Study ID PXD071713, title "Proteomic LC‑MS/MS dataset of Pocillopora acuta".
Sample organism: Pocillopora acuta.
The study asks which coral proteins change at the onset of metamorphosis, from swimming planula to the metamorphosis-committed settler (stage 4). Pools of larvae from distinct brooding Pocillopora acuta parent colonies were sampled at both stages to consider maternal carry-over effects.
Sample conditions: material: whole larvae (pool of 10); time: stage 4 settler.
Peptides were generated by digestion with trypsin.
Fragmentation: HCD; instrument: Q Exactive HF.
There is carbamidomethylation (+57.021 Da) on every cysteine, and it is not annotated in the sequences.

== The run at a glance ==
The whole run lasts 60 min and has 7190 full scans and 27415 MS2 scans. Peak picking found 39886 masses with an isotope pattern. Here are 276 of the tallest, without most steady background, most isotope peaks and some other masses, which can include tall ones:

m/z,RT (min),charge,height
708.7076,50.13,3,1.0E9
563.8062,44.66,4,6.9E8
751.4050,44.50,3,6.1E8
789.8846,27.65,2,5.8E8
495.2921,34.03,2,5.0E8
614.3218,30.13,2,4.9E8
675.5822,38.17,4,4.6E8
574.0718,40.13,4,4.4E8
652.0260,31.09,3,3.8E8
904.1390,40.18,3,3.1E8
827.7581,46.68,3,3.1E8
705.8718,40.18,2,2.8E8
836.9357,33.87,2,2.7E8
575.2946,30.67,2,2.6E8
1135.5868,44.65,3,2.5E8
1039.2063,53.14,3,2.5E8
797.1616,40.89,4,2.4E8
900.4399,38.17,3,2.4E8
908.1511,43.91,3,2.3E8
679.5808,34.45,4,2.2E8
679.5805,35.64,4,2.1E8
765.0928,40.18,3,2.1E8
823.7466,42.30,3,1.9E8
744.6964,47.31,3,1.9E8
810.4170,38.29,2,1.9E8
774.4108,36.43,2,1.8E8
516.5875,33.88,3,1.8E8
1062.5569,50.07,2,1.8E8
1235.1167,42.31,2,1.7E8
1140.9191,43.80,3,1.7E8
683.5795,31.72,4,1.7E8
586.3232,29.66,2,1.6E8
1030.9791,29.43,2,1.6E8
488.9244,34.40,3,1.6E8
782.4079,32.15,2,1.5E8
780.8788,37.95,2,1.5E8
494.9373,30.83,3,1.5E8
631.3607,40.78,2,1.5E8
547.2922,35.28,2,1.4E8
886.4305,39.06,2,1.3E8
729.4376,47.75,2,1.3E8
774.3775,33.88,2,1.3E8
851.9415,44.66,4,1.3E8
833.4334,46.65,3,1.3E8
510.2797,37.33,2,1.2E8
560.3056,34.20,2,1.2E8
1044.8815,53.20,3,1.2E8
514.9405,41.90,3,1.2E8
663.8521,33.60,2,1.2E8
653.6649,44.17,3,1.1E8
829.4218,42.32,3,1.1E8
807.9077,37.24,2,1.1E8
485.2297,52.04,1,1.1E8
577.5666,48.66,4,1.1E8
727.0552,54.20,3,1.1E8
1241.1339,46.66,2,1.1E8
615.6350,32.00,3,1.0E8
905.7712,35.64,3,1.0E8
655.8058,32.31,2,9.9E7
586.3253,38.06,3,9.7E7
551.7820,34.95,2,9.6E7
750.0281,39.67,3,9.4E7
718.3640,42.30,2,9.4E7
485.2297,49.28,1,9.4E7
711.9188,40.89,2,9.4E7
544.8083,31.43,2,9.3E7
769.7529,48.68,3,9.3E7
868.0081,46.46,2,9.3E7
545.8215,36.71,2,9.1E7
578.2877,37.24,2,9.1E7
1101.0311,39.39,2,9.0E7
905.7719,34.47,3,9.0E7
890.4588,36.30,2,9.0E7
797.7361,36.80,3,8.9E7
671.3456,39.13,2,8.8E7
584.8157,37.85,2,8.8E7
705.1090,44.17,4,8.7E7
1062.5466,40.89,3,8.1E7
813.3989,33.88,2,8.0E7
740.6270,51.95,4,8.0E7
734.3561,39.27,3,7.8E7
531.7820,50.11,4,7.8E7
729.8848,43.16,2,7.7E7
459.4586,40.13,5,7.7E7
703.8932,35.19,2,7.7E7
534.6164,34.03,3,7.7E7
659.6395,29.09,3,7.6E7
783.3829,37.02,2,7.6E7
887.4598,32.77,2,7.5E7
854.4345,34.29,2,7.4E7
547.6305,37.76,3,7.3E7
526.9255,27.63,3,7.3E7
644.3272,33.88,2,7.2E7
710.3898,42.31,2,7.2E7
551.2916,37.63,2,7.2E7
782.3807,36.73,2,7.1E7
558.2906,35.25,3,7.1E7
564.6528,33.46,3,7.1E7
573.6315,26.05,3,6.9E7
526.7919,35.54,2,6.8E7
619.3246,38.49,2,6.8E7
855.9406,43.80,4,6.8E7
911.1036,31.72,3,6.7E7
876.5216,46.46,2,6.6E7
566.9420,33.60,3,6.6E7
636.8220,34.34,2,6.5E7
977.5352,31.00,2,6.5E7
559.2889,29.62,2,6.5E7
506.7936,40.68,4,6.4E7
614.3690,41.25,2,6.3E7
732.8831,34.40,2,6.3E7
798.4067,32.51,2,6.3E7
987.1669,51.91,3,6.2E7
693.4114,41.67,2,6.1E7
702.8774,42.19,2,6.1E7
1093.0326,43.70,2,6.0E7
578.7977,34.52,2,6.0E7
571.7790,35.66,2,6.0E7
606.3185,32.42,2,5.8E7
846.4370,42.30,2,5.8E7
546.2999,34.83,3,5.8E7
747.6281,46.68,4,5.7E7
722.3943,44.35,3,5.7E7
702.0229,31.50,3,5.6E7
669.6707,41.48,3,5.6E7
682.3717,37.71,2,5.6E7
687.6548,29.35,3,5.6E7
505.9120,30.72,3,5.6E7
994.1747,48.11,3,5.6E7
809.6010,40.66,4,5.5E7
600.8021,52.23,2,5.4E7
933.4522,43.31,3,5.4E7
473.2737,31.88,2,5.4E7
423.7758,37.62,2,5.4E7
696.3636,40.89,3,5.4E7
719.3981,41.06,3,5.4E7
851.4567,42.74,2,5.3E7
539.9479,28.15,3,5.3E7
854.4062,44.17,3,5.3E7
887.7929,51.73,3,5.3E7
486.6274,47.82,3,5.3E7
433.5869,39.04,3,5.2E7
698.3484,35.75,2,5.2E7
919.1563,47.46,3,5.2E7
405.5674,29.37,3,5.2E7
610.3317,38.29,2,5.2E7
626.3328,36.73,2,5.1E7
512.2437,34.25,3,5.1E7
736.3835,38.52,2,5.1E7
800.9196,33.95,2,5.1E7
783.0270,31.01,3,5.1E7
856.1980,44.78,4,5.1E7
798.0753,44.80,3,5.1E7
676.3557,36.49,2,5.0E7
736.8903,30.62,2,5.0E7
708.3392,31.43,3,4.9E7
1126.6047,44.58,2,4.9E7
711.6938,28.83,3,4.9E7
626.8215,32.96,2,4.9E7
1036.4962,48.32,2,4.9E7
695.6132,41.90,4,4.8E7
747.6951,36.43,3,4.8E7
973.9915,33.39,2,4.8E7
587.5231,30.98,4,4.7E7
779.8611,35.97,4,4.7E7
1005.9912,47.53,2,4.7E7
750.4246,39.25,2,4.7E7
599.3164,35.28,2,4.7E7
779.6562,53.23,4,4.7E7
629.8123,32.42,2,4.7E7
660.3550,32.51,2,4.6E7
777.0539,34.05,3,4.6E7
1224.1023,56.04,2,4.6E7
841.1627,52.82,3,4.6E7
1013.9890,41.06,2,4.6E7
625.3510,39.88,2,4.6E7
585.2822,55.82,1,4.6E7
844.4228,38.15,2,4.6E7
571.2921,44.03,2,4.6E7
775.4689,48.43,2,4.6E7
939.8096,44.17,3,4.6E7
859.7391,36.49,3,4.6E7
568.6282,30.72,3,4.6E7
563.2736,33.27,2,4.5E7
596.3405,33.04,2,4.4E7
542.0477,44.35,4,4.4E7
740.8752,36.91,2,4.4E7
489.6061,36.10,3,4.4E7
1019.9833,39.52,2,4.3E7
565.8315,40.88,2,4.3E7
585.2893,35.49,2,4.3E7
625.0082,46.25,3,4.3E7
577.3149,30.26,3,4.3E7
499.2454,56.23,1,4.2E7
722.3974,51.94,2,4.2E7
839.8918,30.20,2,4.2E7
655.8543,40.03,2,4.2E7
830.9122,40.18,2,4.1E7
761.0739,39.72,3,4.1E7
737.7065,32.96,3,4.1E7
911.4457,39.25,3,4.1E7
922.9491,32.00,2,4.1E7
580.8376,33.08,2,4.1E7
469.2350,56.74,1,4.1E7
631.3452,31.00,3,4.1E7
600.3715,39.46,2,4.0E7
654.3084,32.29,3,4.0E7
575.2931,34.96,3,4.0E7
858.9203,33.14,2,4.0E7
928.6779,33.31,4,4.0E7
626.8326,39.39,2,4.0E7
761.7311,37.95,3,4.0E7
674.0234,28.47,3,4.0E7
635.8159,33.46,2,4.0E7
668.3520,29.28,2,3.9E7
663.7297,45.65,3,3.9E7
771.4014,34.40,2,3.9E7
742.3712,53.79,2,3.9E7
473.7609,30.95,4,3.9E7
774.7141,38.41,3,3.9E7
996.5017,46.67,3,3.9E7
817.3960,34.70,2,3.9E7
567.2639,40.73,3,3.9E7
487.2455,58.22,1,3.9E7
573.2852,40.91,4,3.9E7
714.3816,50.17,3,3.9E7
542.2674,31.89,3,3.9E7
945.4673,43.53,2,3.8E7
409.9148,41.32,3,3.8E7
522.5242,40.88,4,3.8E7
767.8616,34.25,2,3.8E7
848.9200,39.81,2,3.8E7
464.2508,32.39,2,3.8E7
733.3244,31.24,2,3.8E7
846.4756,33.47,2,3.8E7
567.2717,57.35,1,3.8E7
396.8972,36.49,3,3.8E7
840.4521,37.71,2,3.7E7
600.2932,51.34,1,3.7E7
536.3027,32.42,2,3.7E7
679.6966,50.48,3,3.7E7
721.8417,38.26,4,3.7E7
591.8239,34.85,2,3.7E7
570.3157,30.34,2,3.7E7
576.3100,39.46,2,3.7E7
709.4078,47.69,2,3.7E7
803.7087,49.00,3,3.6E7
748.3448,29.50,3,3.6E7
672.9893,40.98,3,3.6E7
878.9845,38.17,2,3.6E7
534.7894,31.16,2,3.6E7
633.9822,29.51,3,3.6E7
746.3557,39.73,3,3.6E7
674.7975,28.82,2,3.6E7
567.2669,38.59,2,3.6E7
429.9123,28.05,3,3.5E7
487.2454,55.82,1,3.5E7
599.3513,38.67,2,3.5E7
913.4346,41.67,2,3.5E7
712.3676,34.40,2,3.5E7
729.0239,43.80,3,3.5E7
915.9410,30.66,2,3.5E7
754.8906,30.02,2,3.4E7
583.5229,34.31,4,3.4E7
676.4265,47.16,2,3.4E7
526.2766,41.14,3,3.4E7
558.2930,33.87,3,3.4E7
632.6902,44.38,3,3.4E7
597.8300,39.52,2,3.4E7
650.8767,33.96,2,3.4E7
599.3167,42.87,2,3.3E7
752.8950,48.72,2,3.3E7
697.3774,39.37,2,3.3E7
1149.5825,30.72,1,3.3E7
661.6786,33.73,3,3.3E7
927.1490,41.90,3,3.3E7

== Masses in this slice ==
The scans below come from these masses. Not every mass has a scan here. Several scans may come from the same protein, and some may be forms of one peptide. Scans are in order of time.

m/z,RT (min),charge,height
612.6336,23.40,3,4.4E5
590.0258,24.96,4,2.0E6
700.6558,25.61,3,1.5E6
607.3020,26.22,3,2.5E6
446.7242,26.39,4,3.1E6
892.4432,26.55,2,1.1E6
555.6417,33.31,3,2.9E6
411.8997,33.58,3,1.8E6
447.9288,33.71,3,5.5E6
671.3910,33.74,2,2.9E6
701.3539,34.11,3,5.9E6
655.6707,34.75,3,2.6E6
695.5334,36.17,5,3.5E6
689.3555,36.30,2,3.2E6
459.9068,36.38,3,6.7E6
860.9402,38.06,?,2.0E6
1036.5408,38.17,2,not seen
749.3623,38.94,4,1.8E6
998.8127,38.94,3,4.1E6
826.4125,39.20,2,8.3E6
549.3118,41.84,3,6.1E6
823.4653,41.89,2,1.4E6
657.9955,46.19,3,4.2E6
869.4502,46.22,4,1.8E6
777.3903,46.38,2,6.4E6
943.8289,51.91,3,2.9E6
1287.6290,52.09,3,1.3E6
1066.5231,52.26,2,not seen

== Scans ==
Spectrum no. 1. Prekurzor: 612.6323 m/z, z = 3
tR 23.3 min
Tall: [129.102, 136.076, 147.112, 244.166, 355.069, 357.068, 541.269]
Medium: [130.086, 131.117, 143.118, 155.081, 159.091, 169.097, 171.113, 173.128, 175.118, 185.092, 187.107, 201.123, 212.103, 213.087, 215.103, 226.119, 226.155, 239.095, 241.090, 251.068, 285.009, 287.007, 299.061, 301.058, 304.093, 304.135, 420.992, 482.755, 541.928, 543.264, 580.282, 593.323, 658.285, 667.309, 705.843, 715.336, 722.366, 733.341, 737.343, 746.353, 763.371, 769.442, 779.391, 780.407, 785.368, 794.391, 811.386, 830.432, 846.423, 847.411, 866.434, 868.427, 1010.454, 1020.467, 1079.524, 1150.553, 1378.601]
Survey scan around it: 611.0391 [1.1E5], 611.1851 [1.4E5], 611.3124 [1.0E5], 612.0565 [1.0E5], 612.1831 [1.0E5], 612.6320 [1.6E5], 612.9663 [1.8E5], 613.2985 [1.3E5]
Explained peaks:
- 147.112: y1 +K
- 244.166: y2 +P
- 593.323: y5 +YSV
- 722.366: y6 +E
- 482.755: y8^2+ +NK
- 1079.524: y9 +D
- 1150.553: y10 +A
- 705.843: y12^2+ +M[Oxidation]L
- 811.386: y14^2+ +PN
- 215.103: b2 +VD
- 129.102: y1-H2O
- 130.086: y1-NH3
- 226.155: y2-H2O
- 779.391: y14-CH4SO^2+
- 187.107: a2
- 658.285: int. PNM[Oxidation]LAD
- 136.076: imm. Y
Best candidate: VDPNM[Oxidation]LADNKEYSVPK 99%
Source protein: Uncharacterized protein (pdam_00015710, A0A3M6TVH5, Pocillopora damicornis)

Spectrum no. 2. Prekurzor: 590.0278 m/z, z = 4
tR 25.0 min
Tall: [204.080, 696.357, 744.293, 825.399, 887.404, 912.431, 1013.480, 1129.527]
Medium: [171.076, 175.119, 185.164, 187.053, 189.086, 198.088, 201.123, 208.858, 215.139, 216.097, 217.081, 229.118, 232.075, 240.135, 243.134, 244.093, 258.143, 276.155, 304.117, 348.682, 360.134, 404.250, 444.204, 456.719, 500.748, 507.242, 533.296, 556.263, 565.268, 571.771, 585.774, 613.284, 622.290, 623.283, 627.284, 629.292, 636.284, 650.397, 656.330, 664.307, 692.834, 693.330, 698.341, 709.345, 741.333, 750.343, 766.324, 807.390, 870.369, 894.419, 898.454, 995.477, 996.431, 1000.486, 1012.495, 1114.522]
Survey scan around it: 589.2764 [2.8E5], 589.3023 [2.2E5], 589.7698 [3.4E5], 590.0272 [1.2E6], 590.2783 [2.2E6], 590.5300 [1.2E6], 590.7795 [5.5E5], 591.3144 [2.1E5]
Explained peaks:
- 276.155: y2 +EK
- 404.250: y3 +K
- 533.296: y4 +E
- 696.357: y5 +Y
- 348.682: y5^2+
- 825.399: y6 +E
- 912.431: y7 +S
- 456.719: y7^2+
- 1013.480: y8 +T
- 507.242: y8^2+
- 1114.522: y9 +T
- 709.345: y17^3+
- 232.075: b2 +CA
- 360.134: b3 +Q
- 887.404: b7
- 444.204: b7^2+
- 1000.486: b8 +L
- 500.748: b8^2+
- 1129.527: b9 +E
- 565.268: b9^2+
- 622.290: b10^2+ +N
- 258.143: y2-H2O
- 807.390: y6-H2O
- 894.419: y7-H2O
- 995.477: y8-H2O
- 741.333: b6-NH3
- 870.369: b7-NH3
- 556.263: b9-H2O^2+
- 613.284: b10-H2O^2+
- 204.080: a2
- 585.774: parent-NH3^4+
- 171.076: int. TS-H2O
- 189.086: int. TS
- 198.088: int. NT-H2O
- 215.139: int. EL-CO
- 216.097: int. NT
- 217.081: int. SE
- 243.134: int. EL
- 244.093: int. EN
Best candidate: CAQLREELENTTSEYEKEK 99%
Source protein: Heat shock protein 60 (pdam_00005769, A0A3M6UV95, Pocillopora damicornis)

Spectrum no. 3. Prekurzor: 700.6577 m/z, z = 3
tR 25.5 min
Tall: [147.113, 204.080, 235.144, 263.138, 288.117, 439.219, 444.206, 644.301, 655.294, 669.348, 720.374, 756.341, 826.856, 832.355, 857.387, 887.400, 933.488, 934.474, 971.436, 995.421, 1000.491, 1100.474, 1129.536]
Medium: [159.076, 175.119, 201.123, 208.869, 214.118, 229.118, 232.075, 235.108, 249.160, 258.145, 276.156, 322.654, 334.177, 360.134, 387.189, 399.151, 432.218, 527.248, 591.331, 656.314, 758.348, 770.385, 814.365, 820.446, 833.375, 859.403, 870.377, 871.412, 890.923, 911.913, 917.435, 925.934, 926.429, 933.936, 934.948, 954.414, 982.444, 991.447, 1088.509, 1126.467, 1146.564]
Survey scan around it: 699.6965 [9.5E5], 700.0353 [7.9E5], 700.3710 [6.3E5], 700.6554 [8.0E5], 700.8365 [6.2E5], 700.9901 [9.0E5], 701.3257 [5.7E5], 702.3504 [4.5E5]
Relative to scan 2, this peptide measures about 257.13 Da lighter. The peaks in common include scan 2's b2, b3, b7, b7^2+, b8, b9 and y2. Moved by the same mass: scan 2's y5 to 439.219 (y3 here), y7 to 655.294 (y5 here), y8 to 756.341 (y6 here), y9 to 857.387 (y7 here).
Explained peaks:
- 147.113: y1 +K
- 276.156: y2 +E
- 439.219: y3 +Y
- 655.294: y5 +SE
- 756.341: y6 +T
- 857.387: y7 +T
- 971.436: y8 +N
- 1100.474: y9 +E
- 934.948: y15^2+
- 232.075: b2 +CA
- 360.134: b3 +Q
- 887.400: b7
- 444.206: b7^2+
- 1000.491: b8 +L
- 1129.536: b9 +E
- 258.145: y2-H2O
- 954.414: y8-NH3
- 925.934: y15-H2O^2+
- 926.429: y15-NH3^2+
- 870.377: b7-NH3
- 204.080: a2
- 859.403: a7
Best candidate: CAQLREELENTTSEYEK 99%
Source protein: Heat shock protein 60 (pdam_00005769, A0A3M6UV95, Pocillopora damicornis)

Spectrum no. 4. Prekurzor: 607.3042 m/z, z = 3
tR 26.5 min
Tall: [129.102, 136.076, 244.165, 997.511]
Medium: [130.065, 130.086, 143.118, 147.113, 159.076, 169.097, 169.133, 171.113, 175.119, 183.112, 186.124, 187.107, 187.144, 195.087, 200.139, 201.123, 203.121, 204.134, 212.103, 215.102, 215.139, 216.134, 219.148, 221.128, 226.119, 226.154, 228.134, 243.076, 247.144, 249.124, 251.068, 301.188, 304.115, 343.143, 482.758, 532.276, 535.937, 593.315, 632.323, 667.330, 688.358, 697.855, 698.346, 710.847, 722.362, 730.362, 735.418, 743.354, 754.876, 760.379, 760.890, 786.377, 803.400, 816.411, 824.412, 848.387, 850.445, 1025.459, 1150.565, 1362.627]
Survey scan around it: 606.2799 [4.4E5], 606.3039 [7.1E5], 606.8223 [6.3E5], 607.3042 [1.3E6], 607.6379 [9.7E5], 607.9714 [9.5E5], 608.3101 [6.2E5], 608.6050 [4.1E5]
Against scan 1, this peptide measures about 15.98 Da lighter. The peaks in common include that scan's b2, y1, y2, y6, y8^2+ and y10. Moved by the same mass, divided by the ion's charge: that scan's y12^2+ to 697.855, y14^2+ to 803.400.
Explained peaks:
- 147.113: y1 +K
- 244.165: y2 +P
- 722.362: y6
- 482.758: y8^2+ +NK
- 1150.565: y10 +AD
- 632.323: y11^2+ +L
- 697.855: y12^2+ +M
- 754.876: y13^2+ +N
- 803.400: y14^2+ +P
- 535.937: y14^3+
- 215.102: b2 +VD
- 129.102: y1-H2O
- 130.086: y1-NH3
- 226.154: y2-H2O
- 187.107: a2
- 343.143: int. PNM
- 136.076: imm. Y
Best candidate: VDPNMLADNKEYSVPK 90%
Source protein: Uncharacterized protein (pdam_00015710, A0A3M6TVH5, Pocillopora damicornis)

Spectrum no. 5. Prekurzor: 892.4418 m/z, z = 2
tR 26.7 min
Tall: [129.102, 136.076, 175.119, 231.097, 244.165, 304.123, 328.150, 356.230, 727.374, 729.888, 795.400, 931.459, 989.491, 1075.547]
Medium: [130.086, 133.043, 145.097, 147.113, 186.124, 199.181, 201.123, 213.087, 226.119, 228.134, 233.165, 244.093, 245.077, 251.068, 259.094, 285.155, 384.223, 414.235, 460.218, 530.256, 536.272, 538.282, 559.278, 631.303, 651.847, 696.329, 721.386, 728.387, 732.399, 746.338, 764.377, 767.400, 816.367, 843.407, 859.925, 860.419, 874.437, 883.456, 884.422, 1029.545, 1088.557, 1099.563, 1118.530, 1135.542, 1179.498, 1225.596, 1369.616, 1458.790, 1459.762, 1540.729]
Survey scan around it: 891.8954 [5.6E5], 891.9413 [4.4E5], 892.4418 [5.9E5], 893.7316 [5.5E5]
Explained peaks:
- 147.113: y1 +K
- 244.165: y2 +P
- 536.272: y4 +YE
- 764.377: y6 +LD
- 989.491: y8 +PQ
- 1088.557: y9 +V
- 727.374: y12^2+ +DIH
- 559.278: b5
- 696.329: b6 +H
- 795.400: b7 +V
- 1540.729: b13
- 129.102: y1-H2O
- 130.086: y1-NH3
- 874.437: b8-H2O
- 767.400: a7
- 746.338: int. PQLDYE
- 136.076: imm. Y
Best candidate: KSDDIHVPQLDYEPK 90%
Source protein: Uncharacterized protein (pdam_00015710, A0A3M6TVH5, Pocillopora damicornis)

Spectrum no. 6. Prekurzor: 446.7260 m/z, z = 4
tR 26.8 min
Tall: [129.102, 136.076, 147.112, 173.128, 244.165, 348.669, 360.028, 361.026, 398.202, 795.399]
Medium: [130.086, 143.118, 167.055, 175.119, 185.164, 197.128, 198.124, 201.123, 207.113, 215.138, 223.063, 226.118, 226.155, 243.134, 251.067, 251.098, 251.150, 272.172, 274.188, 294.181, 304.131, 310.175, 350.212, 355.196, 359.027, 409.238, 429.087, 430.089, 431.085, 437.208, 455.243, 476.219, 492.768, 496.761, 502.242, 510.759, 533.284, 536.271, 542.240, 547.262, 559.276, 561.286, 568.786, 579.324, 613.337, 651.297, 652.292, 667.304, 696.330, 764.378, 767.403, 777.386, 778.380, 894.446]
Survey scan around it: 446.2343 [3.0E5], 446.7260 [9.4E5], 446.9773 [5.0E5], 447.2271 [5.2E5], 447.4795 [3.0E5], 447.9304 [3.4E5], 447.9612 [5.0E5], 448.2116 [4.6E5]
Same neutral mass as scan 5, in a different charge state and at about the same time. Recurring here: that scan's b5, b6, b7, y1, y2, y4 and y6.
Explained peaks:
- 147.112: y1 +K
- 244.165: y2 +P
- 536.271: y4 +YE
- 651.297: y5 +D
- 764.378: y6 +L
- 559.276: b5
- 696.330: b6 +H
- 348.669: b6^2+
- 795.399: b7 +V
- 398.202: b7^2+
- 510.759: b9^2+ +PQ
- 129.102: y1-H2O
- 130.086: y1-NH3
- 226.155: y2-H2O
- 355.196: y3-H2O
- 198.124: b2-H2O
- 542.240: b5-NH3
- 777.386: b7-H2O
- 502.242: b9-NH3^2+
- 767.403: a7
- 197.128: int. VP
- 226.118: int. PQ
- 251.150: int. IH
- 136.076: imm. Y
Best candidate: KSDDIHVPQLDYEPK 99%
Source protein: Uncharacterized protein (pdam_00015710, A0A3M6TVH5, Pocillopora damicornis)

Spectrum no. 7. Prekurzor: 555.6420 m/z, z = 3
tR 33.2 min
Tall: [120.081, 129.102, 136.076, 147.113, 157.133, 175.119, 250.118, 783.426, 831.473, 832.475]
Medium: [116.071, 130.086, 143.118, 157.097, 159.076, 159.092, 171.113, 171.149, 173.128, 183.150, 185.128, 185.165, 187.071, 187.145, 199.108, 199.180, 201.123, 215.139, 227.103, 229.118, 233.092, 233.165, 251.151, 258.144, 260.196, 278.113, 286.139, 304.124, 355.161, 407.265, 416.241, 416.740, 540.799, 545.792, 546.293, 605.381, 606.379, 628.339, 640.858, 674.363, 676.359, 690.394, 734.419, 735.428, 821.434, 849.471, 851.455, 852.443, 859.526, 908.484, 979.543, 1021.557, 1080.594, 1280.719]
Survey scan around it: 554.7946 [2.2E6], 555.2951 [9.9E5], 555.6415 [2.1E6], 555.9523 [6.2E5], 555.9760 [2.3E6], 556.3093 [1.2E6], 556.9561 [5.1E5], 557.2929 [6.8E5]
Explained peaks:
- 147.113: y1 +K
- 260.196: y2 +L
- 407.265: y3 +F
- 851.455: y7
- 979.543: y8 +K
- 1080.594: y9 +T
- 540.799: y9^2+
- 1280.719: y11 +SI
- 640.858: y11^2+
- 690.394: y12^2+ +V
- 783.426: y14^2+ +GE
- 157.097: b2 +VG
- 286.139: b3 +E
- 130.086: y1-NH3
- 129.102: a2
- 258.144: a3
- 120.081: imm. F
Best candidate: VGEVSITKDDTLFLK 99%
Source protein: Heat shock protein 60 (pdam_00005769, A0A3M6UV95, Pocillopora damicornis)

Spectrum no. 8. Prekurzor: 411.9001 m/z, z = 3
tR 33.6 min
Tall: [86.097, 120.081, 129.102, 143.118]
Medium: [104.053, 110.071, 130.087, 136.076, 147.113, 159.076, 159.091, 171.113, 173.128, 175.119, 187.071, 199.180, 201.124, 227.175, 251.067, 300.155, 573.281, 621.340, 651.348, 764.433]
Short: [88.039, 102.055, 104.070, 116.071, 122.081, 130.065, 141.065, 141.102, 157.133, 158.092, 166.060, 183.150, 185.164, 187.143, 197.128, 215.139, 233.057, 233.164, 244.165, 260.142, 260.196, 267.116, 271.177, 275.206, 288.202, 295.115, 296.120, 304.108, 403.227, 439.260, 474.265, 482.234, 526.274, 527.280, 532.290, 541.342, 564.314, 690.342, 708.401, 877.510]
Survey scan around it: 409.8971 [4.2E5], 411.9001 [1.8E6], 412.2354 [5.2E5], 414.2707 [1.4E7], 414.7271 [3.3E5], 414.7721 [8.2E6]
Explained peaks:
- 147.113: y1 +K
- 275.206: y2 +K
- 564.314: y5 +SAM
- 651.348: y6 +S
- 764.433: y7 +I
- 877.510: y8 +L
- 439.260: y8^2+
- 532.290: y10^2+ +GE
- 171.113: b2 +GI
- 129.102: y1-H2O
- 130.087: y1-NH3
- 143.118: a2
- 141.065: int. SA-H2O
- 159.076: int. SA
- 173.128: int. IS-CO
- 187.071: int. GE
- 199.180: int. LI-CO
- 201.124: int. IS
- 227.175: int. LI
- 260.142: int. MK
- 300.155: int. IGE
- 86.097: imm. L/I
- 102.055: imm. E
- 104.053: imm. M
Best candidate: GIGELISSAMKK 99%
Source protein: Heat shock protein 60 (pdam_00005769, A0A3M6UV95, Pocillopora damicornis)

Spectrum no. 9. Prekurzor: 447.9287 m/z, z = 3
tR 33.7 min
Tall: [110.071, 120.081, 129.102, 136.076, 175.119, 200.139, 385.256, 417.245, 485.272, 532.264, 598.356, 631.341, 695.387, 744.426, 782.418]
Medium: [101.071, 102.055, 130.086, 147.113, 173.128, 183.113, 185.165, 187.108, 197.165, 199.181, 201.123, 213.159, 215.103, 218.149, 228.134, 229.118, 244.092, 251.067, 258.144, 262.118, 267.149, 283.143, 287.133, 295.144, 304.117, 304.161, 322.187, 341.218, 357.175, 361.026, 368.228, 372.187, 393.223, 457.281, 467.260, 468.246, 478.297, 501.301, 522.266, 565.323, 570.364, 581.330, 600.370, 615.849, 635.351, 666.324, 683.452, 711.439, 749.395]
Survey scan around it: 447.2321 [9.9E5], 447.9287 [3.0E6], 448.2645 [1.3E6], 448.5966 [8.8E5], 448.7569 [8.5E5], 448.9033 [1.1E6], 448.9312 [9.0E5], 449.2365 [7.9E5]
Explained peaks:
- 175.119: y1 +R
- 304.161: y2 +E
- 417.245: y3 +L
- 631.341: y5 +VD
- 744.426: y6 +L
- 258.144: b2 +KE
- 372.187: b3 +N
- 485.272: b4 +L
- 598.356: b5 +L
- 711.439: b6 +L
- 287.133: y2-NH3
- 467.260: b4-H2O
- 468.246: b4-NH3
- 581.330: b5-NH3
- 570.364: a5
- 341.218: int. NLL
- 357.175: int. ENL
- 102.055: imm. E
Best candidate: KENLLLVDLER 99%
Source protein: Uncharacterized protein (pdam_00015710, A0A3M6TVH5, Pocillopora damicornis)

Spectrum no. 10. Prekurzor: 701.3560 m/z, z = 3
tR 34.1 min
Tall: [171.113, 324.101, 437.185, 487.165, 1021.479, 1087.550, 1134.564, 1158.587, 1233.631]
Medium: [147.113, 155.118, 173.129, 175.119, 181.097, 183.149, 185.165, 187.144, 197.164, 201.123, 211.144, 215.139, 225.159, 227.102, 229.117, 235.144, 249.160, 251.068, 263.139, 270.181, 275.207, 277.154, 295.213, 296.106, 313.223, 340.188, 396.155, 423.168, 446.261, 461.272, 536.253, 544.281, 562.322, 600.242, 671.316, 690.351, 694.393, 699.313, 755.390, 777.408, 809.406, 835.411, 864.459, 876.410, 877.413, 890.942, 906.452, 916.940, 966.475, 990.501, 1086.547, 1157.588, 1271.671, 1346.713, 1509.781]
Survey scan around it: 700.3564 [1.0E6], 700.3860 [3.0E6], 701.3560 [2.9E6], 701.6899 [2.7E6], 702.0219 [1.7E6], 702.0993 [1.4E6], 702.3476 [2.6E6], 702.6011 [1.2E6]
Explained peaks:
- 147.113: y1 +K
- 275.207: y2 +K
- 461.272: y4 +AD
- 562.322: y5 +T
- 777.408: y7 +SQ
- 906.452: y8 +E
- 1021.479: y9 +D
- 1134.564: y10 +I
- 1233.631: y11 +V
- 1346.713: y12 +L
- 1509.781: y13 +Y
- 755.390: y13^2+
- 835.411: y14^2+ +C
- 916.940: y15^2+ +Y
- 966.475: y16^2+ +V
- 171.113: b2 +GI
- 270.181: b3 +V
- 423.168: int. VYC
- 437.185: int. CYL
- 487.165: int. YCY
- 536.253: int. IVYC
Best candidate: GIVYCYLVIDESQTADKK 99%
Source protein: Uncharacterized protein (pdam_00015710, A0A3M6TVH5, Pocillopora damicornis)
Likely co-fragmented peptide: KLAPIWDELGEK, charge 2, m/z 699.89; its peaks: b3 313.223, y4 446.261, y7 876.410, y9 1086.547, y10 1157.588

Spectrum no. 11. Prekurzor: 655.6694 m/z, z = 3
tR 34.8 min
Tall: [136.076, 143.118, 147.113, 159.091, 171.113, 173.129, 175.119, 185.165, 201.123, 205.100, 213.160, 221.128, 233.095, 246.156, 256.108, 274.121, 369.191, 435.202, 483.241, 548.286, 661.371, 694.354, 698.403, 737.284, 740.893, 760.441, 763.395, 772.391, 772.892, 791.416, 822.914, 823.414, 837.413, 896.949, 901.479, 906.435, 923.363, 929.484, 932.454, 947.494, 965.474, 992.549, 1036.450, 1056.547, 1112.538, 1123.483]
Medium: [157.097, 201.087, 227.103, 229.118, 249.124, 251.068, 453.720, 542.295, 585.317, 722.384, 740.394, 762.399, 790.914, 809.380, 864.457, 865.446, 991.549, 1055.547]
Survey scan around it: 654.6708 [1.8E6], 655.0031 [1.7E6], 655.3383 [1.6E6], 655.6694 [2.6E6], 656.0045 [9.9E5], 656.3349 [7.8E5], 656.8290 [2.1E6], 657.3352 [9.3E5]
Explained peaks:
- 147.113: y1 +K
- 435.202: y3 +CQ
- 548.286: y4 +L
- 661.371: y5 +L
- 760.441: y6 +V
- 542.295: b5
- 932.454: b8 +FQD
- 837.413: b14-NH3^2+
Best candidate: GQKVEFQDCLVLLCQK 90%
Source protein: Heat shock protein 60 (pdam_00005769, A0A3M6UV95, Pocillopora damicornis)

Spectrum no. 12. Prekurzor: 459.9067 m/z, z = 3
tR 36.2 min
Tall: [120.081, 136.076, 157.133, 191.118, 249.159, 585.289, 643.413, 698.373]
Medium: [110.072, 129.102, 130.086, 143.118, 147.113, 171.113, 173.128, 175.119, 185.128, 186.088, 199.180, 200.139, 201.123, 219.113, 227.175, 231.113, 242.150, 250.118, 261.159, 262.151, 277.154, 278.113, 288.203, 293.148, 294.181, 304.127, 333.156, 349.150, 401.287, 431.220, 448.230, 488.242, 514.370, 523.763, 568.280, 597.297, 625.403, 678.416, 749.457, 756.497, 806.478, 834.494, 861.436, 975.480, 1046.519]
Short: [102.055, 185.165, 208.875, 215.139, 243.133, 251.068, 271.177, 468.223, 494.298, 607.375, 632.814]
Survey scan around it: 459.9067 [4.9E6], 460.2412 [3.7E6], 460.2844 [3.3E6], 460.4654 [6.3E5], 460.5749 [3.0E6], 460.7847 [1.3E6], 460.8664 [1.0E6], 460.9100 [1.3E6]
Explained peaks:
- 175.119: y1 +R
- 262.151: y2 +S
- 448.230: y3 +W
- 585.289: y4 +H
- 293.148: y4^2+
- 698.373: y5 +L
- 861.436: y6 +Y
- 431.220: y6^2+
- 975.480: y7 +N
- 488.242: y7^2+
- 1046.519: y8 +A
- 523.763: y8^2+
- 597.297: y9^2+ +F
- 632.814: y10^2+ +A
- 185.128: b2 +IA
- 157.133: a2
- 186.088: int. AN
- 191.118: int. AF-CO
- 219.113: int. AF
- 250.118: int. NY-CO
- 278.113: int. NY
- 333.156: int. FAN
- 349.150: int. ANY
- 110.072: imm. H
- 120.081: imm. F
- 136.076: imm. Y
Best candidate: IAFANYLHWSR 99%
Source protein: Uncharacterized protein (pdam_00015710, A0A3M6TVH5, Pocillopora damicornis)
Likely co-fragmented peptide: YLEIILR, charge 2, m/z 460.28; its peaks: b2 277.154, y2 288.203, y3 401.287, y4 514.370, y5 643.413, y6 756.497

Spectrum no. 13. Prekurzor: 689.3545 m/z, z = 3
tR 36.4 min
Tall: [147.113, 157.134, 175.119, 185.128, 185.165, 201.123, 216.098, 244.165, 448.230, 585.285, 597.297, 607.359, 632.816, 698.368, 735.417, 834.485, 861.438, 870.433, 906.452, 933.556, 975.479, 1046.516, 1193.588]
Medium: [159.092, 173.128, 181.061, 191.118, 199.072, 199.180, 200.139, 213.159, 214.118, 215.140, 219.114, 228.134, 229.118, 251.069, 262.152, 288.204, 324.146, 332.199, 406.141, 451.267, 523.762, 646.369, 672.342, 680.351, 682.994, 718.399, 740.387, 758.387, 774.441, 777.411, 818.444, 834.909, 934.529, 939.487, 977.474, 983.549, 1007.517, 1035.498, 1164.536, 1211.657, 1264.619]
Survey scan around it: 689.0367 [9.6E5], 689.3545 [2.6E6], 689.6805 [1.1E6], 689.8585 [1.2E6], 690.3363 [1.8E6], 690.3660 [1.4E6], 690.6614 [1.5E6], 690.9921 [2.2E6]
Explained peaks:
- 175.119: y1 +R
- 262.152: y2 +S
- 448.230: y3 +W
- 585.285: y4 +H
- 698.368: y5 +L
- 861.438: y6 +Y
- 975.479: y7 +N
- 1046.516: y8 +A
- 523.762: y8^2+
- 1193.588: y9 +F
- 597.297: y9^2+
- 1264.619: y10 +A
- 632.816: y10^2+
- 215.140: a2
- 332.199: int. IAF
- 159.092: imm. W
Best candidate: LEVAM[Oxidation]KIAFANYLHWSR picked at isotope +1 90%
Source protein: Uncharacterized protein (pdam_00015710, A0A3M6TVH5, Pocillopora damicornis)

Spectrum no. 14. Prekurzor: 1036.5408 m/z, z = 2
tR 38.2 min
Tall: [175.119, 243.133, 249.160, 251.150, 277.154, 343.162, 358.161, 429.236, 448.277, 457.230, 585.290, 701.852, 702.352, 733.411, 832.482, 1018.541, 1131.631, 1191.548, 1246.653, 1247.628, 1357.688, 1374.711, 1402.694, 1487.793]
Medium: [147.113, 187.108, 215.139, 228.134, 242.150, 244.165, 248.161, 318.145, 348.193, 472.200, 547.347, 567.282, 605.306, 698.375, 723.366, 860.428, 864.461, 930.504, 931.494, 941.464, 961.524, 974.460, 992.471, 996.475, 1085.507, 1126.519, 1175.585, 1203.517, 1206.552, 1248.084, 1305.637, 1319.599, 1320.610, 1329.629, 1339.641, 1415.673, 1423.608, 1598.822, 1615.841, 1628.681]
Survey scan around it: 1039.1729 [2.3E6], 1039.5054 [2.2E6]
Explained peaks:
- 147.113: y1 +K
- 248.161: y2 +T
- 448.277: y4 +SI
- 547.347: y5 +V
- 733.411: y7 +GE
- 832.482: y8 +V
- 961.524: y9 +E
- 1018.541: y10 +G
- 1131.631: y11 +L
- 1246.653: y12 +D
- 1374.711: y13 +Q
- 1487.793: y14 +I
- 1615.841: y15 +Q
- 243.133: b2 +LE
- 358.161: b3 +D
- 457.230: b4 +V
- 585.290: b5 +Q
- 698.375: b6 +I
- 941.464: b8 +QD
- 1357.688: y13-NH3
- 1598.822: y15-NH3
- 567.282: b5-H2O
- 215.139: a2
- 429.236: a4
- 187.108: int. VS
- 228.134: int. VQ
- 242.150: int. QI
- 343.162: int. DVQ
- 472.200: int. EDVQ
Best candidate: LEDVQIQDLGEVGEVSITK 99%
Source protein: Heat shock protein 60 (pdam_00005769, A0A3M6UV95, Pocillopora damicornis)
Likely co-fragmented peptide: LYATYLEANNDIRDDYPFAHTFDAAAK, charge 3, m/z 1035.82; its peaks: b2 277.154, b3 348.193, y7 723.366, y8 860.428, y11 1175.585

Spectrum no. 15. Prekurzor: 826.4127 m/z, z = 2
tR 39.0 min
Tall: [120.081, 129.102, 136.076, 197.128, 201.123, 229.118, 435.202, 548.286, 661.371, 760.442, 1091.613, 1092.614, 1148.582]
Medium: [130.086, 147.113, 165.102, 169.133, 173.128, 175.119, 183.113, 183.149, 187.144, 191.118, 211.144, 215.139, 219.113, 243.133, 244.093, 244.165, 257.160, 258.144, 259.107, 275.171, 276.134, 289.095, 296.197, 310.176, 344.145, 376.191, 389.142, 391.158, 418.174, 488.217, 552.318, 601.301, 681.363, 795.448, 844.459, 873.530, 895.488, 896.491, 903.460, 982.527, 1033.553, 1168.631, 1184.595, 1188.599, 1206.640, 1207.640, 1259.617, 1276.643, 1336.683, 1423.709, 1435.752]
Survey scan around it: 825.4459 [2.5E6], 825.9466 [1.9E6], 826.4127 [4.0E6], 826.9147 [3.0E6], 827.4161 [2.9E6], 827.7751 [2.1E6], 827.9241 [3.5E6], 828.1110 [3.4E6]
Against scan 11, this peptide measures about 313.18 Da lighter. Recurring here: that scan's y1, y3, y4, y5 and y6. Moved by the same mass: scan 11's b5 to 229.118 (b2 here).
Explained peaks:
- 147.113: y1 +K
- 275.171: y2 +Q
- 435.202: y3 +C
- 548.286: y4 +L
- 661.371: y5 +L
- 760.442: y6 +V
- 873.530: y7 +L
- 1033.553: y8 +C
- 1148.582: y9 +D
- 1276.643: y10 +Q
- 1423.709: y11 +F
- 229.118: b2 +VE
- 376.191: b3 +F
- 129.102: y1-H2O
- 130.086: y1-NH3
- 257.160: y2-H2O
- 258.144: y2-NH3
- 418.174: y3-NH3
- 1259.617: y10-NH3
- 201.123: a2
- 244.093: int. QD
- 276.134: int. FQ
- 289.095: int. CQ
- 391.158: int. FQD
- 488.217: int. DCLV
- 120.081: imm. F
Best candidate: VEFQDCLVLLCQK 99%
Source protein: Heat shock protein 60 (pdam_00005769, A0A3M6UV95, Pocillopora damicornis)

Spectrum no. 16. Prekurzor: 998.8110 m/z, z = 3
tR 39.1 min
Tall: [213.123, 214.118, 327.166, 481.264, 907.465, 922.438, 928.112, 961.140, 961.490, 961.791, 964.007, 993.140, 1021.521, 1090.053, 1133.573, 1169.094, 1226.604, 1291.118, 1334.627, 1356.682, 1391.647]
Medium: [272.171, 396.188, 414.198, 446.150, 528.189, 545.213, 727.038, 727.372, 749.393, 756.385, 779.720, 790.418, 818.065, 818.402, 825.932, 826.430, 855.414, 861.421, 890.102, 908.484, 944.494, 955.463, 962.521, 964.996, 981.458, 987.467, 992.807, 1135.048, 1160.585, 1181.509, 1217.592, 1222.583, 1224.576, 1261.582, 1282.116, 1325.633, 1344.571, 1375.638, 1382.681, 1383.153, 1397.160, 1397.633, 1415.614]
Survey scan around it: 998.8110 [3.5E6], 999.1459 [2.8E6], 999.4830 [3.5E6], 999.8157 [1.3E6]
Explained peaks:
- 272.171: y2 +PR
- 481.264: y7^2+
- 790.418: y12^2+
- 825.932: y13^2+ +A
- 907.465: y14^2+ +Y
- 964.007: y15^2+ +L
- 1021.521: y16^2+ +D
- 1090.053: y17^2+ +H
- 1133.573: y18^2+ +S
- 1169.094: y19^2+ +A
- 1226.604: y20^2+ +D
- 1291.118: y21^2+ +E
- 1334.627: y22^2+ +S
- 1391.647: y23^2+ +N
- 928.112: y23^3+
- 213.123: b2 +[Acetyl]-AV
- 327.166: b3 +N
- 414.198: b4 +S
- 1181.509: b11
- 1344.571: b12 +Y
- 1415.614: b13 +A
- 944.494: y7-NH3
- 1222.583: y9-NH3
- 1217.592: y20-H2O^2+
- 1282.116: y21-H2O^2+
- 1325.633: y22-H2O^2+
- 1383.153: y23-NH3^2+
- 396.188: b4-H2O
- 992.807: parent-H2O^3+
- 993.140: parent-NH3^3+
- 214.118: int. VN
- 446.150: int. NSED
- 826.430: y13^2+ isotope
Best candidate: [Acetyl]-AVNSEDASHDLYAVQLYDQEYLRPR 99%
Source protein: Uncharacterized protein (pdam_00015710, A0A3M6TVH5, Pocillopora damicornis)

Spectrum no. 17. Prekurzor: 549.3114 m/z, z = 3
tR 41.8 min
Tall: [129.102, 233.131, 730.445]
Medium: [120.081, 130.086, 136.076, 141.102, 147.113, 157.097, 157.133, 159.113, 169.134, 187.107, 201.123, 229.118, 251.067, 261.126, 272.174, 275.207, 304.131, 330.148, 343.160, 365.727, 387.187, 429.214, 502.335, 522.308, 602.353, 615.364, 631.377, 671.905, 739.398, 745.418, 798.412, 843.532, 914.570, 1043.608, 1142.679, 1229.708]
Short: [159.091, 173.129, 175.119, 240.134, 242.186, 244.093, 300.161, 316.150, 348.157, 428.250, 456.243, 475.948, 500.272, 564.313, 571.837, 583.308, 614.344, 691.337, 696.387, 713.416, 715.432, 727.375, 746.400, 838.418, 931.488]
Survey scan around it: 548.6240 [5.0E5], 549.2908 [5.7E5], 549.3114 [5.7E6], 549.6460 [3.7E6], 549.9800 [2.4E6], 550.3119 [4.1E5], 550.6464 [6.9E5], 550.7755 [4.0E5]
Explained peaks:
- 147.113: y1 +K
- 275.207: y2 +K
- 502.335: y4 +NL
- 631.377: y5 +E
- 730.445: y6 +V
- 365.727: y6^2+
- 843.532: y7 +I
- 914.570: y8 +A
- 1043.608: y9 +E
- 522.308: y9^2+
- 1142.679: y10 +V
- 571.837: y10^2+
- 1229.708: y11 +S
- 615.364: y11^2+
- 671.905: y12^2+ +L
- 745.418: y13^2+ +M[Oxidation]
- 157.097: b2 +GV
- 304.131: b3 +M[Oxidation]
- 130.086: y1-NH3
- 614.344: y5-NH3
- 713.416: y6-NH3
- 240.134: b3-CH4SO
- 739.398: b8-CH4SO
- 129.102: a2
- 159.113: int. SV-CO
- 173.129: int. LS-CO
- 187.107: int. SV
- 201.123: int. LS
- 229.118: int. VE
- 233.131: int. M[Oxidation]L-CO
- 242.186: int. LK
- 244.093: int. EN
- 261.126: int. M[Oxidation]L
- 316.150: int. SVE
- 330.148: int. M[Oxidation]LS-H2O
- 343.160: int. VEN
- 348.157: int. M[Oxidation]LS
- 387.187: int. SVEA
- 456.243: int. IVEN
Best candidate: GVM[Oxidation]LSVEAIVENLKK 99%
Source protein: Heat shock protein 60 (pdam_00005769, A0A3M6UV95, Pocillopora damicornis)

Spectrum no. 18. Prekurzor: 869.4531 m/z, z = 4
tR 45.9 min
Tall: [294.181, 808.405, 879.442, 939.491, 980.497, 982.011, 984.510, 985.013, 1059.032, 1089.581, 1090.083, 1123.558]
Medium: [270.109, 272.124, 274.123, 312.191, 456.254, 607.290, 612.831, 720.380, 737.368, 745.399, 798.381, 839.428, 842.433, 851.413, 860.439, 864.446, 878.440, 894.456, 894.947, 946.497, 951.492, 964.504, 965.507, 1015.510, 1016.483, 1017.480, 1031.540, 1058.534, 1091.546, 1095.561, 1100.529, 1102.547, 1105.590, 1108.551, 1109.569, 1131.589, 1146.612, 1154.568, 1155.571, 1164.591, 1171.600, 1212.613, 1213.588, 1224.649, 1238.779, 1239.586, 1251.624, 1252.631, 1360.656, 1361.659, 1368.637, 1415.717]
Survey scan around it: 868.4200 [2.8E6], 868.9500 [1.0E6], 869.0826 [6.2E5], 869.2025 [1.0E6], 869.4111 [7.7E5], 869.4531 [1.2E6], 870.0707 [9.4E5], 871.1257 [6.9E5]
Explained peaks:
- 1105.590: y11
- 839.428: y17^2+
- 946.497: y19^2+ +TI
- 982.011: y20^2+ +A
- 1031.540: y21^2+ +V
- 1095.561: y22^2+ +Q
- 1415.717: y28^2+
- 745.399: b7
- 842.433: b8 +P
- 1100.529: b10 +EE
- 984.510: b29^3+
- 860.439: y8-H2O
Best candidate: MSKPVTTPEEIAQVATISANGDKGIGELISSAMK picked at isotope +1 85%; alternatively none of these 15%
Source protein: Heat shock protein 60 (pdam_00005769, A0A3M6UV95, Pocillopora damicornis)

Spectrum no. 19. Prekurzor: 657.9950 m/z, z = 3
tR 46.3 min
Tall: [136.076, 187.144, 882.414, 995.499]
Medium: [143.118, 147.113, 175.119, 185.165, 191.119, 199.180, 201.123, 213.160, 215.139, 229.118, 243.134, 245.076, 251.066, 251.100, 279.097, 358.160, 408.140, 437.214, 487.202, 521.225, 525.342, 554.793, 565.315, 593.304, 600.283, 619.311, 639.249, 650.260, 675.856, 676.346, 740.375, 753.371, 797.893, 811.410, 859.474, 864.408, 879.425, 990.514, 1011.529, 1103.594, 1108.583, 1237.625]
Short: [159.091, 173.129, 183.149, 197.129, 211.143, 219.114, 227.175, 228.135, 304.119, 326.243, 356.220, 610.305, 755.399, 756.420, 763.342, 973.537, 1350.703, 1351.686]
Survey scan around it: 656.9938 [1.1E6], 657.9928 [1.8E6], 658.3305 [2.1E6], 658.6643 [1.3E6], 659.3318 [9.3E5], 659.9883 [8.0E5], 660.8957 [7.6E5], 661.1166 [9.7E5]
Explained peaks:
- 175.119: y1 +R
- 437.214: y3 +FD
- 565.315: y4 +K
- 753.371: y6 +GM
- 882.414: y7 +E
- 995.499: y8 +I
- 1108.583: y9 +L
- 554.793: y9^2+
- 1237.625: y10 +E
- 619.311: y10^2+
- 1350.703: y11 +L
- 675.856: y11^2+
- 740.375: y12^2+ +E
- 797.893: y13^2+ +D
- 879.425: y14^2+ +Y
- 215.139: b2 +TL
- 610.305: y10-H2O^2+
- 197.129: b2-H2O
- 187.144: a2
- 199.180: int. LI-CO
- 227.175: int. LI
- 243.134: int. EL
- 245.076: int. DE
- 251.100: int. YD-CO
- 279.097: int. YD
- 356.220: int. LEL
- 358.160: int. DEL
- 408.140: int. YDE
- 487.202: int. DELE
- 521.225: int. LYDE
- 136.076: imm. Y
Best candidate: TLYDELELIEGMKFDR 99%
Source protein: Heat shock protein 60 (pdam_00005769, A0A3M6UV95, Pocillopora damicornis)
Likely co-fragmented peptide: VLLMPELTMIR, charge 2, m/z 658.38; its peaks: b2 213.160, b3 326.243, y7 859.474, y8 990.514, y9 1103.594

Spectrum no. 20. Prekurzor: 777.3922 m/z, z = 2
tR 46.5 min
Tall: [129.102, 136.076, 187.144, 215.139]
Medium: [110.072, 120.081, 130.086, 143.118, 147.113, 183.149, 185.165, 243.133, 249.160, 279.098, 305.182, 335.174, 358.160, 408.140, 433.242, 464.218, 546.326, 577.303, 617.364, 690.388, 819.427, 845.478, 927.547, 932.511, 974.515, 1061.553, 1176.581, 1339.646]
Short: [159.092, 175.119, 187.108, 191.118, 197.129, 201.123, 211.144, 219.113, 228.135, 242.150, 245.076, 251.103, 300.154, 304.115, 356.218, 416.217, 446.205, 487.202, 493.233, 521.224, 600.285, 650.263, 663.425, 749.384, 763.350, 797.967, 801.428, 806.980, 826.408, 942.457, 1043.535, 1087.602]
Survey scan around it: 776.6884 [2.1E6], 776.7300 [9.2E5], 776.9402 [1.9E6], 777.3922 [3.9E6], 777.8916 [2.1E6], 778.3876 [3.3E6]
Against scan 19, the neutral mass is about 418.19 Da lighter. The peaks in common include that scan's b2. Moved by the same mass: scan 19's y6 to 335.174 (y3 here), y7 to 464.218 (y4 here), y8 to 577.303 (y5 here), y9 to 690.388 (y6 here), y10 to 819.427 (y7 here).
Explained peaks:
- 147.113: y1 +K
- 335.174: y3 +GM
- 464.218: y4 +E
- 577.303: y5 +I
- 690.388: y6 +L
- 819.427: y7 +E
- 932.511: y8 +L
- 1061.553: y9 +E
- 1176.581: y10 +D
- 1339.646: y11 +Y
- 215.139: b2 +TL
- 493.233: b4 +YD
- 129.102: y1-H2O
- 130.086: y1-NH3
- 446.205: y4-H2O
- 1043.535: y9-H2O
- 197.129: b2-H2O
- 187.144: a2
- 243.133: int. EL
- 245.076: int. DE
- 251.103: int. YD-CO
- 279.098: int. YD
- 300.154: int. IEG
- 356.218: int. LEL
- 358.160: int. DEL
- 408.140: int. YDE
- 487.202: int. DELE
- 521.224: int. LYDE
- 136.076: imm. Y
Best candidate: TLYDELELIEGMK 99%
Source protein: Heat shock protein 60 (pdam_00005769, A0A3M6UV95, Pocillopora damicornis)

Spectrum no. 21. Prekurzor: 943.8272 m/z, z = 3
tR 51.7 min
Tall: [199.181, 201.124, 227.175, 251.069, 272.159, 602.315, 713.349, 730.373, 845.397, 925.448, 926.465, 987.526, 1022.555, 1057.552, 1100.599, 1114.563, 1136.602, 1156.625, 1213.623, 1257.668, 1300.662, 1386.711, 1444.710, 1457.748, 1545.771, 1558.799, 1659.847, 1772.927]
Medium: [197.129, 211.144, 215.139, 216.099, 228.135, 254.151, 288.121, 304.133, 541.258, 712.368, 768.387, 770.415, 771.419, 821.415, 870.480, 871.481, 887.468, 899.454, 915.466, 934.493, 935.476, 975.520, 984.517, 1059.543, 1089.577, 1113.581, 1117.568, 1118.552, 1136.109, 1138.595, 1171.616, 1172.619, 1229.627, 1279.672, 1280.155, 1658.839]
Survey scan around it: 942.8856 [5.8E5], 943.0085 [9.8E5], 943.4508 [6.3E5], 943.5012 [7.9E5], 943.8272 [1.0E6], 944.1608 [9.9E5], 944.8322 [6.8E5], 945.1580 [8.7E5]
Explained peaks:
- 602.315: y5
- 730.373: y6 +Q
- 845.397: y7 +D
- 1156.625: y10 +VIV
- 1257.668: y11 +T
- 1386.711: y12 +E
- 1457.748: y13 +A
- 1558.799: y14 +T
- 1659.847: y15 +T
- 1022.555: y19^2+
- 1100.599: y21^2+ +GV
- 1136.109: y22^2+ +A
- 1171.616: y23^2+ +A
- 1279.672: y25^2+ +TD
- 272.159: b3 +TAV
- 1057.552: b12
- 1772.927: b19
- 712.368: y6-H2O
- 713.349: y6-NH3
- 821.415: y15-H2O^2+
- 934.493: y17-H2O^2+
- 254.151: b3-H2O
- 541.258: b6-H2O
- 768.387: b9-H2O
- 926.465: b11-H2O
- 197.129: int. LT-H2O
- 199.181: int. LL-CO
- 201.124: int. VT
- 215.139: int. LT
- 227.175: int. LL
- 228.135: int. AGV
- 288.121: int. TDA
- 1136.602: y22^2+ isotope
Best candidate: TAVTDAAGVASLLTTAETVIVDQPKDDK 98%
Source protein: Heat shock protein 60 (pdam_00005769, A0A3M6UV95, Pocillopora damicornis)

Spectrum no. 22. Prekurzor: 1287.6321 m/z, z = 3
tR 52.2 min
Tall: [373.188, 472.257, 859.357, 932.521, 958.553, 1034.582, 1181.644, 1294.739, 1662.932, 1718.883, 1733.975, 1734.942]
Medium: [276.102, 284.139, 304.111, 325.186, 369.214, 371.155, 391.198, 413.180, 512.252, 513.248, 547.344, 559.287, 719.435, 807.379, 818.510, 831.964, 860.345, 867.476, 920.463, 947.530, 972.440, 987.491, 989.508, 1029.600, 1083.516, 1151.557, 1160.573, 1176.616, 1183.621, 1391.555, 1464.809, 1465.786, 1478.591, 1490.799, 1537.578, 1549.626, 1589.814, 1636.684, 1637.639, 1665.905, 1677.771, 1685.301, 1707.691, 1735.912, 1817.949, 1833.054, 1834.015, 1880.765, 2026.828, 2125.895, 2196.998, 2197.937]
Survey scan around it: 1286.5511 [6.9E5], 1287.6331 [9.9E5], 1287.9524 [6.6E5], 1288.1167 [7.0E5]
Explained peaks: no assignments
Best candidate: unassigned

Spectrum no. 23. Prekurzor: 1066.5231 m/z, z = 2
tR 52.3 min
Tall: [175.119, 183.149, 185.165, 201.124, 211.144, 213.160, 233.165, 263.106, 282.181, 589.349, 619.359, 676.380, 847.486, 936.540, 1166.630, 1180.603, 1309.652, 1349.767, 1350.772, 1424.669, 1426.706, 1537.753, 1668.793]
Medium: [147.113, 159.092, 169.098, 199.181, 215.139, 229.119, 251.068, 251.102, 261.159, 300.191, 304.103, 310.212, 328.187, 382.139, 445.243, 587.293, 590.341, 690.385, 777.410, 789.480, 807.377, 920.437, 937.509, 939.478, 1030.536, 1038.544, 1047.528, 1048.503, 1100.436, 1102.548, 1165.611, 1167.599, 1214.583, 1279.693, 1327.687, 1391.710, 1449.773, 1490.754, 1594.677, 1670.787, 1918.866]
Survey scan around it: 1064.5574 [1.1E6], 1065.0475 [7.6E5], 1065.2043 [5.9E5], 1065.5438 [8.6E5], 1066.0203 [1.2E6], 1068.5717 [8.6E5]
Explained peaks: no assignments
Best candidate: unidentified

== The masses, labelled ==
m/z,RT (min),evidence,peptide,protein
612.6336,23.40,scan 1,VDPNM[Oxidation]LADNKEYSVPK,Uncharacterized protein (A0A3M6TVH5)
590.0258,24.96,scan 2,CAQLREELENTTSEYEKEK,Heat shock protein 60 (A0A3M6UV95)
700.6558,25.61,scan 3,CAQLREELENTTSEYEK,Heat shock protein 60 (A0A3M6UV95)
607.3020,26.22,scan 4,VDPNMLADNKEYSVPK,Uncharacterized protein (A0A3M6TVH5)
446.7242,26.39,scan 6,KSDDIHVPQLDYEPK,Uncharacterized protein (A0A3M6TVH5)
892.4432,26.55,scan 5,KSDDIHVPQLDYEPK,Uncharacterized protein (A0A3M6TVH5)
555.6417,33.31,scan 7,VGEVSITKDDTLFLK,Heat shock protein 60 (A0A3M6UV95)
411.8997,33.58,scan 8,GIGELISSAMKK,Heat shock protein 60 (A0A3M6UV95)
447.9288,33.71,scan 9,KENLLLVDLER,Uncharacterized protein (A0A3M6TVH5)
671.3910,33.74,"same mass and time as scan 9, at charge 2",KENLLLVDLER,Uncharacterized protein (A0A3M6TVH5)
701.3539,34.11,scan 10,GIVYCYLVIDESQTADKK,Uncharacterized protein (A0A3M6TVH5)
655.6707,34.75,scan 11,GQKVEFQDCLVLLCQK,Heat shock protein 60 (A0A3M6UV95)
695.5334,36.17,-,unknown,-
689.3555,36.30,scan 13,LEVAM[Oxidation]KIAFANYLHWSR picked at isotope +1,Uncharacterized protein (A0A3M6TVH5)
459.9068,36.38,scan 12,IAFANYLHWSR,Uncharacterized protein (A0A3M6TVH5)
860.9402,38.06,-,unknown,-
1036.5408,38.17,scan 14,LEDVQIQDLGEVGEVSITK,Heat shock protein 60 (A0A3M6UV95)
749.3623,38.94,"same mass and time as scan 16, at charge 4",[Acetyl]-AVNSEDASHDLYAVQLYDQEYLRPR,Uncharacterized protein (A0A3M6TVH5)
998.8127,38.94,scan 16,[Acetyl]-AVNSEDASHDLYAVQLYDQEYLRPR,Uncharacterized protein (A0A3M6TVH5)
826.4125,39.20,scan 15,VEFQDCLVLLCQK,Heat shock protein 60 (A0A3M6UV95)
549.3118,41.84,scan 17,GVM[Oxidation]LSVEAIVENLKK,Heat shock protein 60 (A0A3M6UV95)
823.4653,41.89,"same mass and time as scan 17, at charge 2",GVM[Oxidation]LSVEAIVENLKK,Heat shock protein 60 (A0A3M6UV95)
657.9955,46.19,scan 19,TLYDELELIEGMKFDR,Heat shock protein 60 (A0A3M6UV95)
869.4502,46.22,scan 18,MSKPVTTPEEIAQVATISANGDKGIGELISSAMK picked at isotope +1,Heat shock protein 60 (A0A3M6UV95)
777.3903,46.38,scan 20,TLYDELELIEGMK,Heat shock protein 60 (A0A3M6UV95)
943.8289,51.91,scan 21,TAVTDAAGVASLLTTAETVIVDQPKDDK,Heat shock protein 60 (A0A3M6UV95)
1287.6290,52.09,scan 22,unknown,-
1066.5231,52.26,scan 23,unknown,-

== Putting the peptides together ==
- Scans 1, 4, 5, 6, 9, 10, 12, 13 and 16: 7 peptides of Uncharacterized protein (pdam_00015710, A0A3M6TVH5, Pocillopora damicornis). These scans cover residues 2-26, 45-60, 83-93, 143-159, 193-210 and 273-287 of its 336 residues.
- Scans 2, 3, 7, 8, 11, 14, 15, 17, 18, 19, 20 and 21: 12 peptides of Heat shock protein 60 (pdam_00005769, A0A3M6UV95, Pocillopora damicornis). These scans cover residues 153-202, 216-231, 244-259, 344-369, 381-399 and 537-564 of its 591 residues.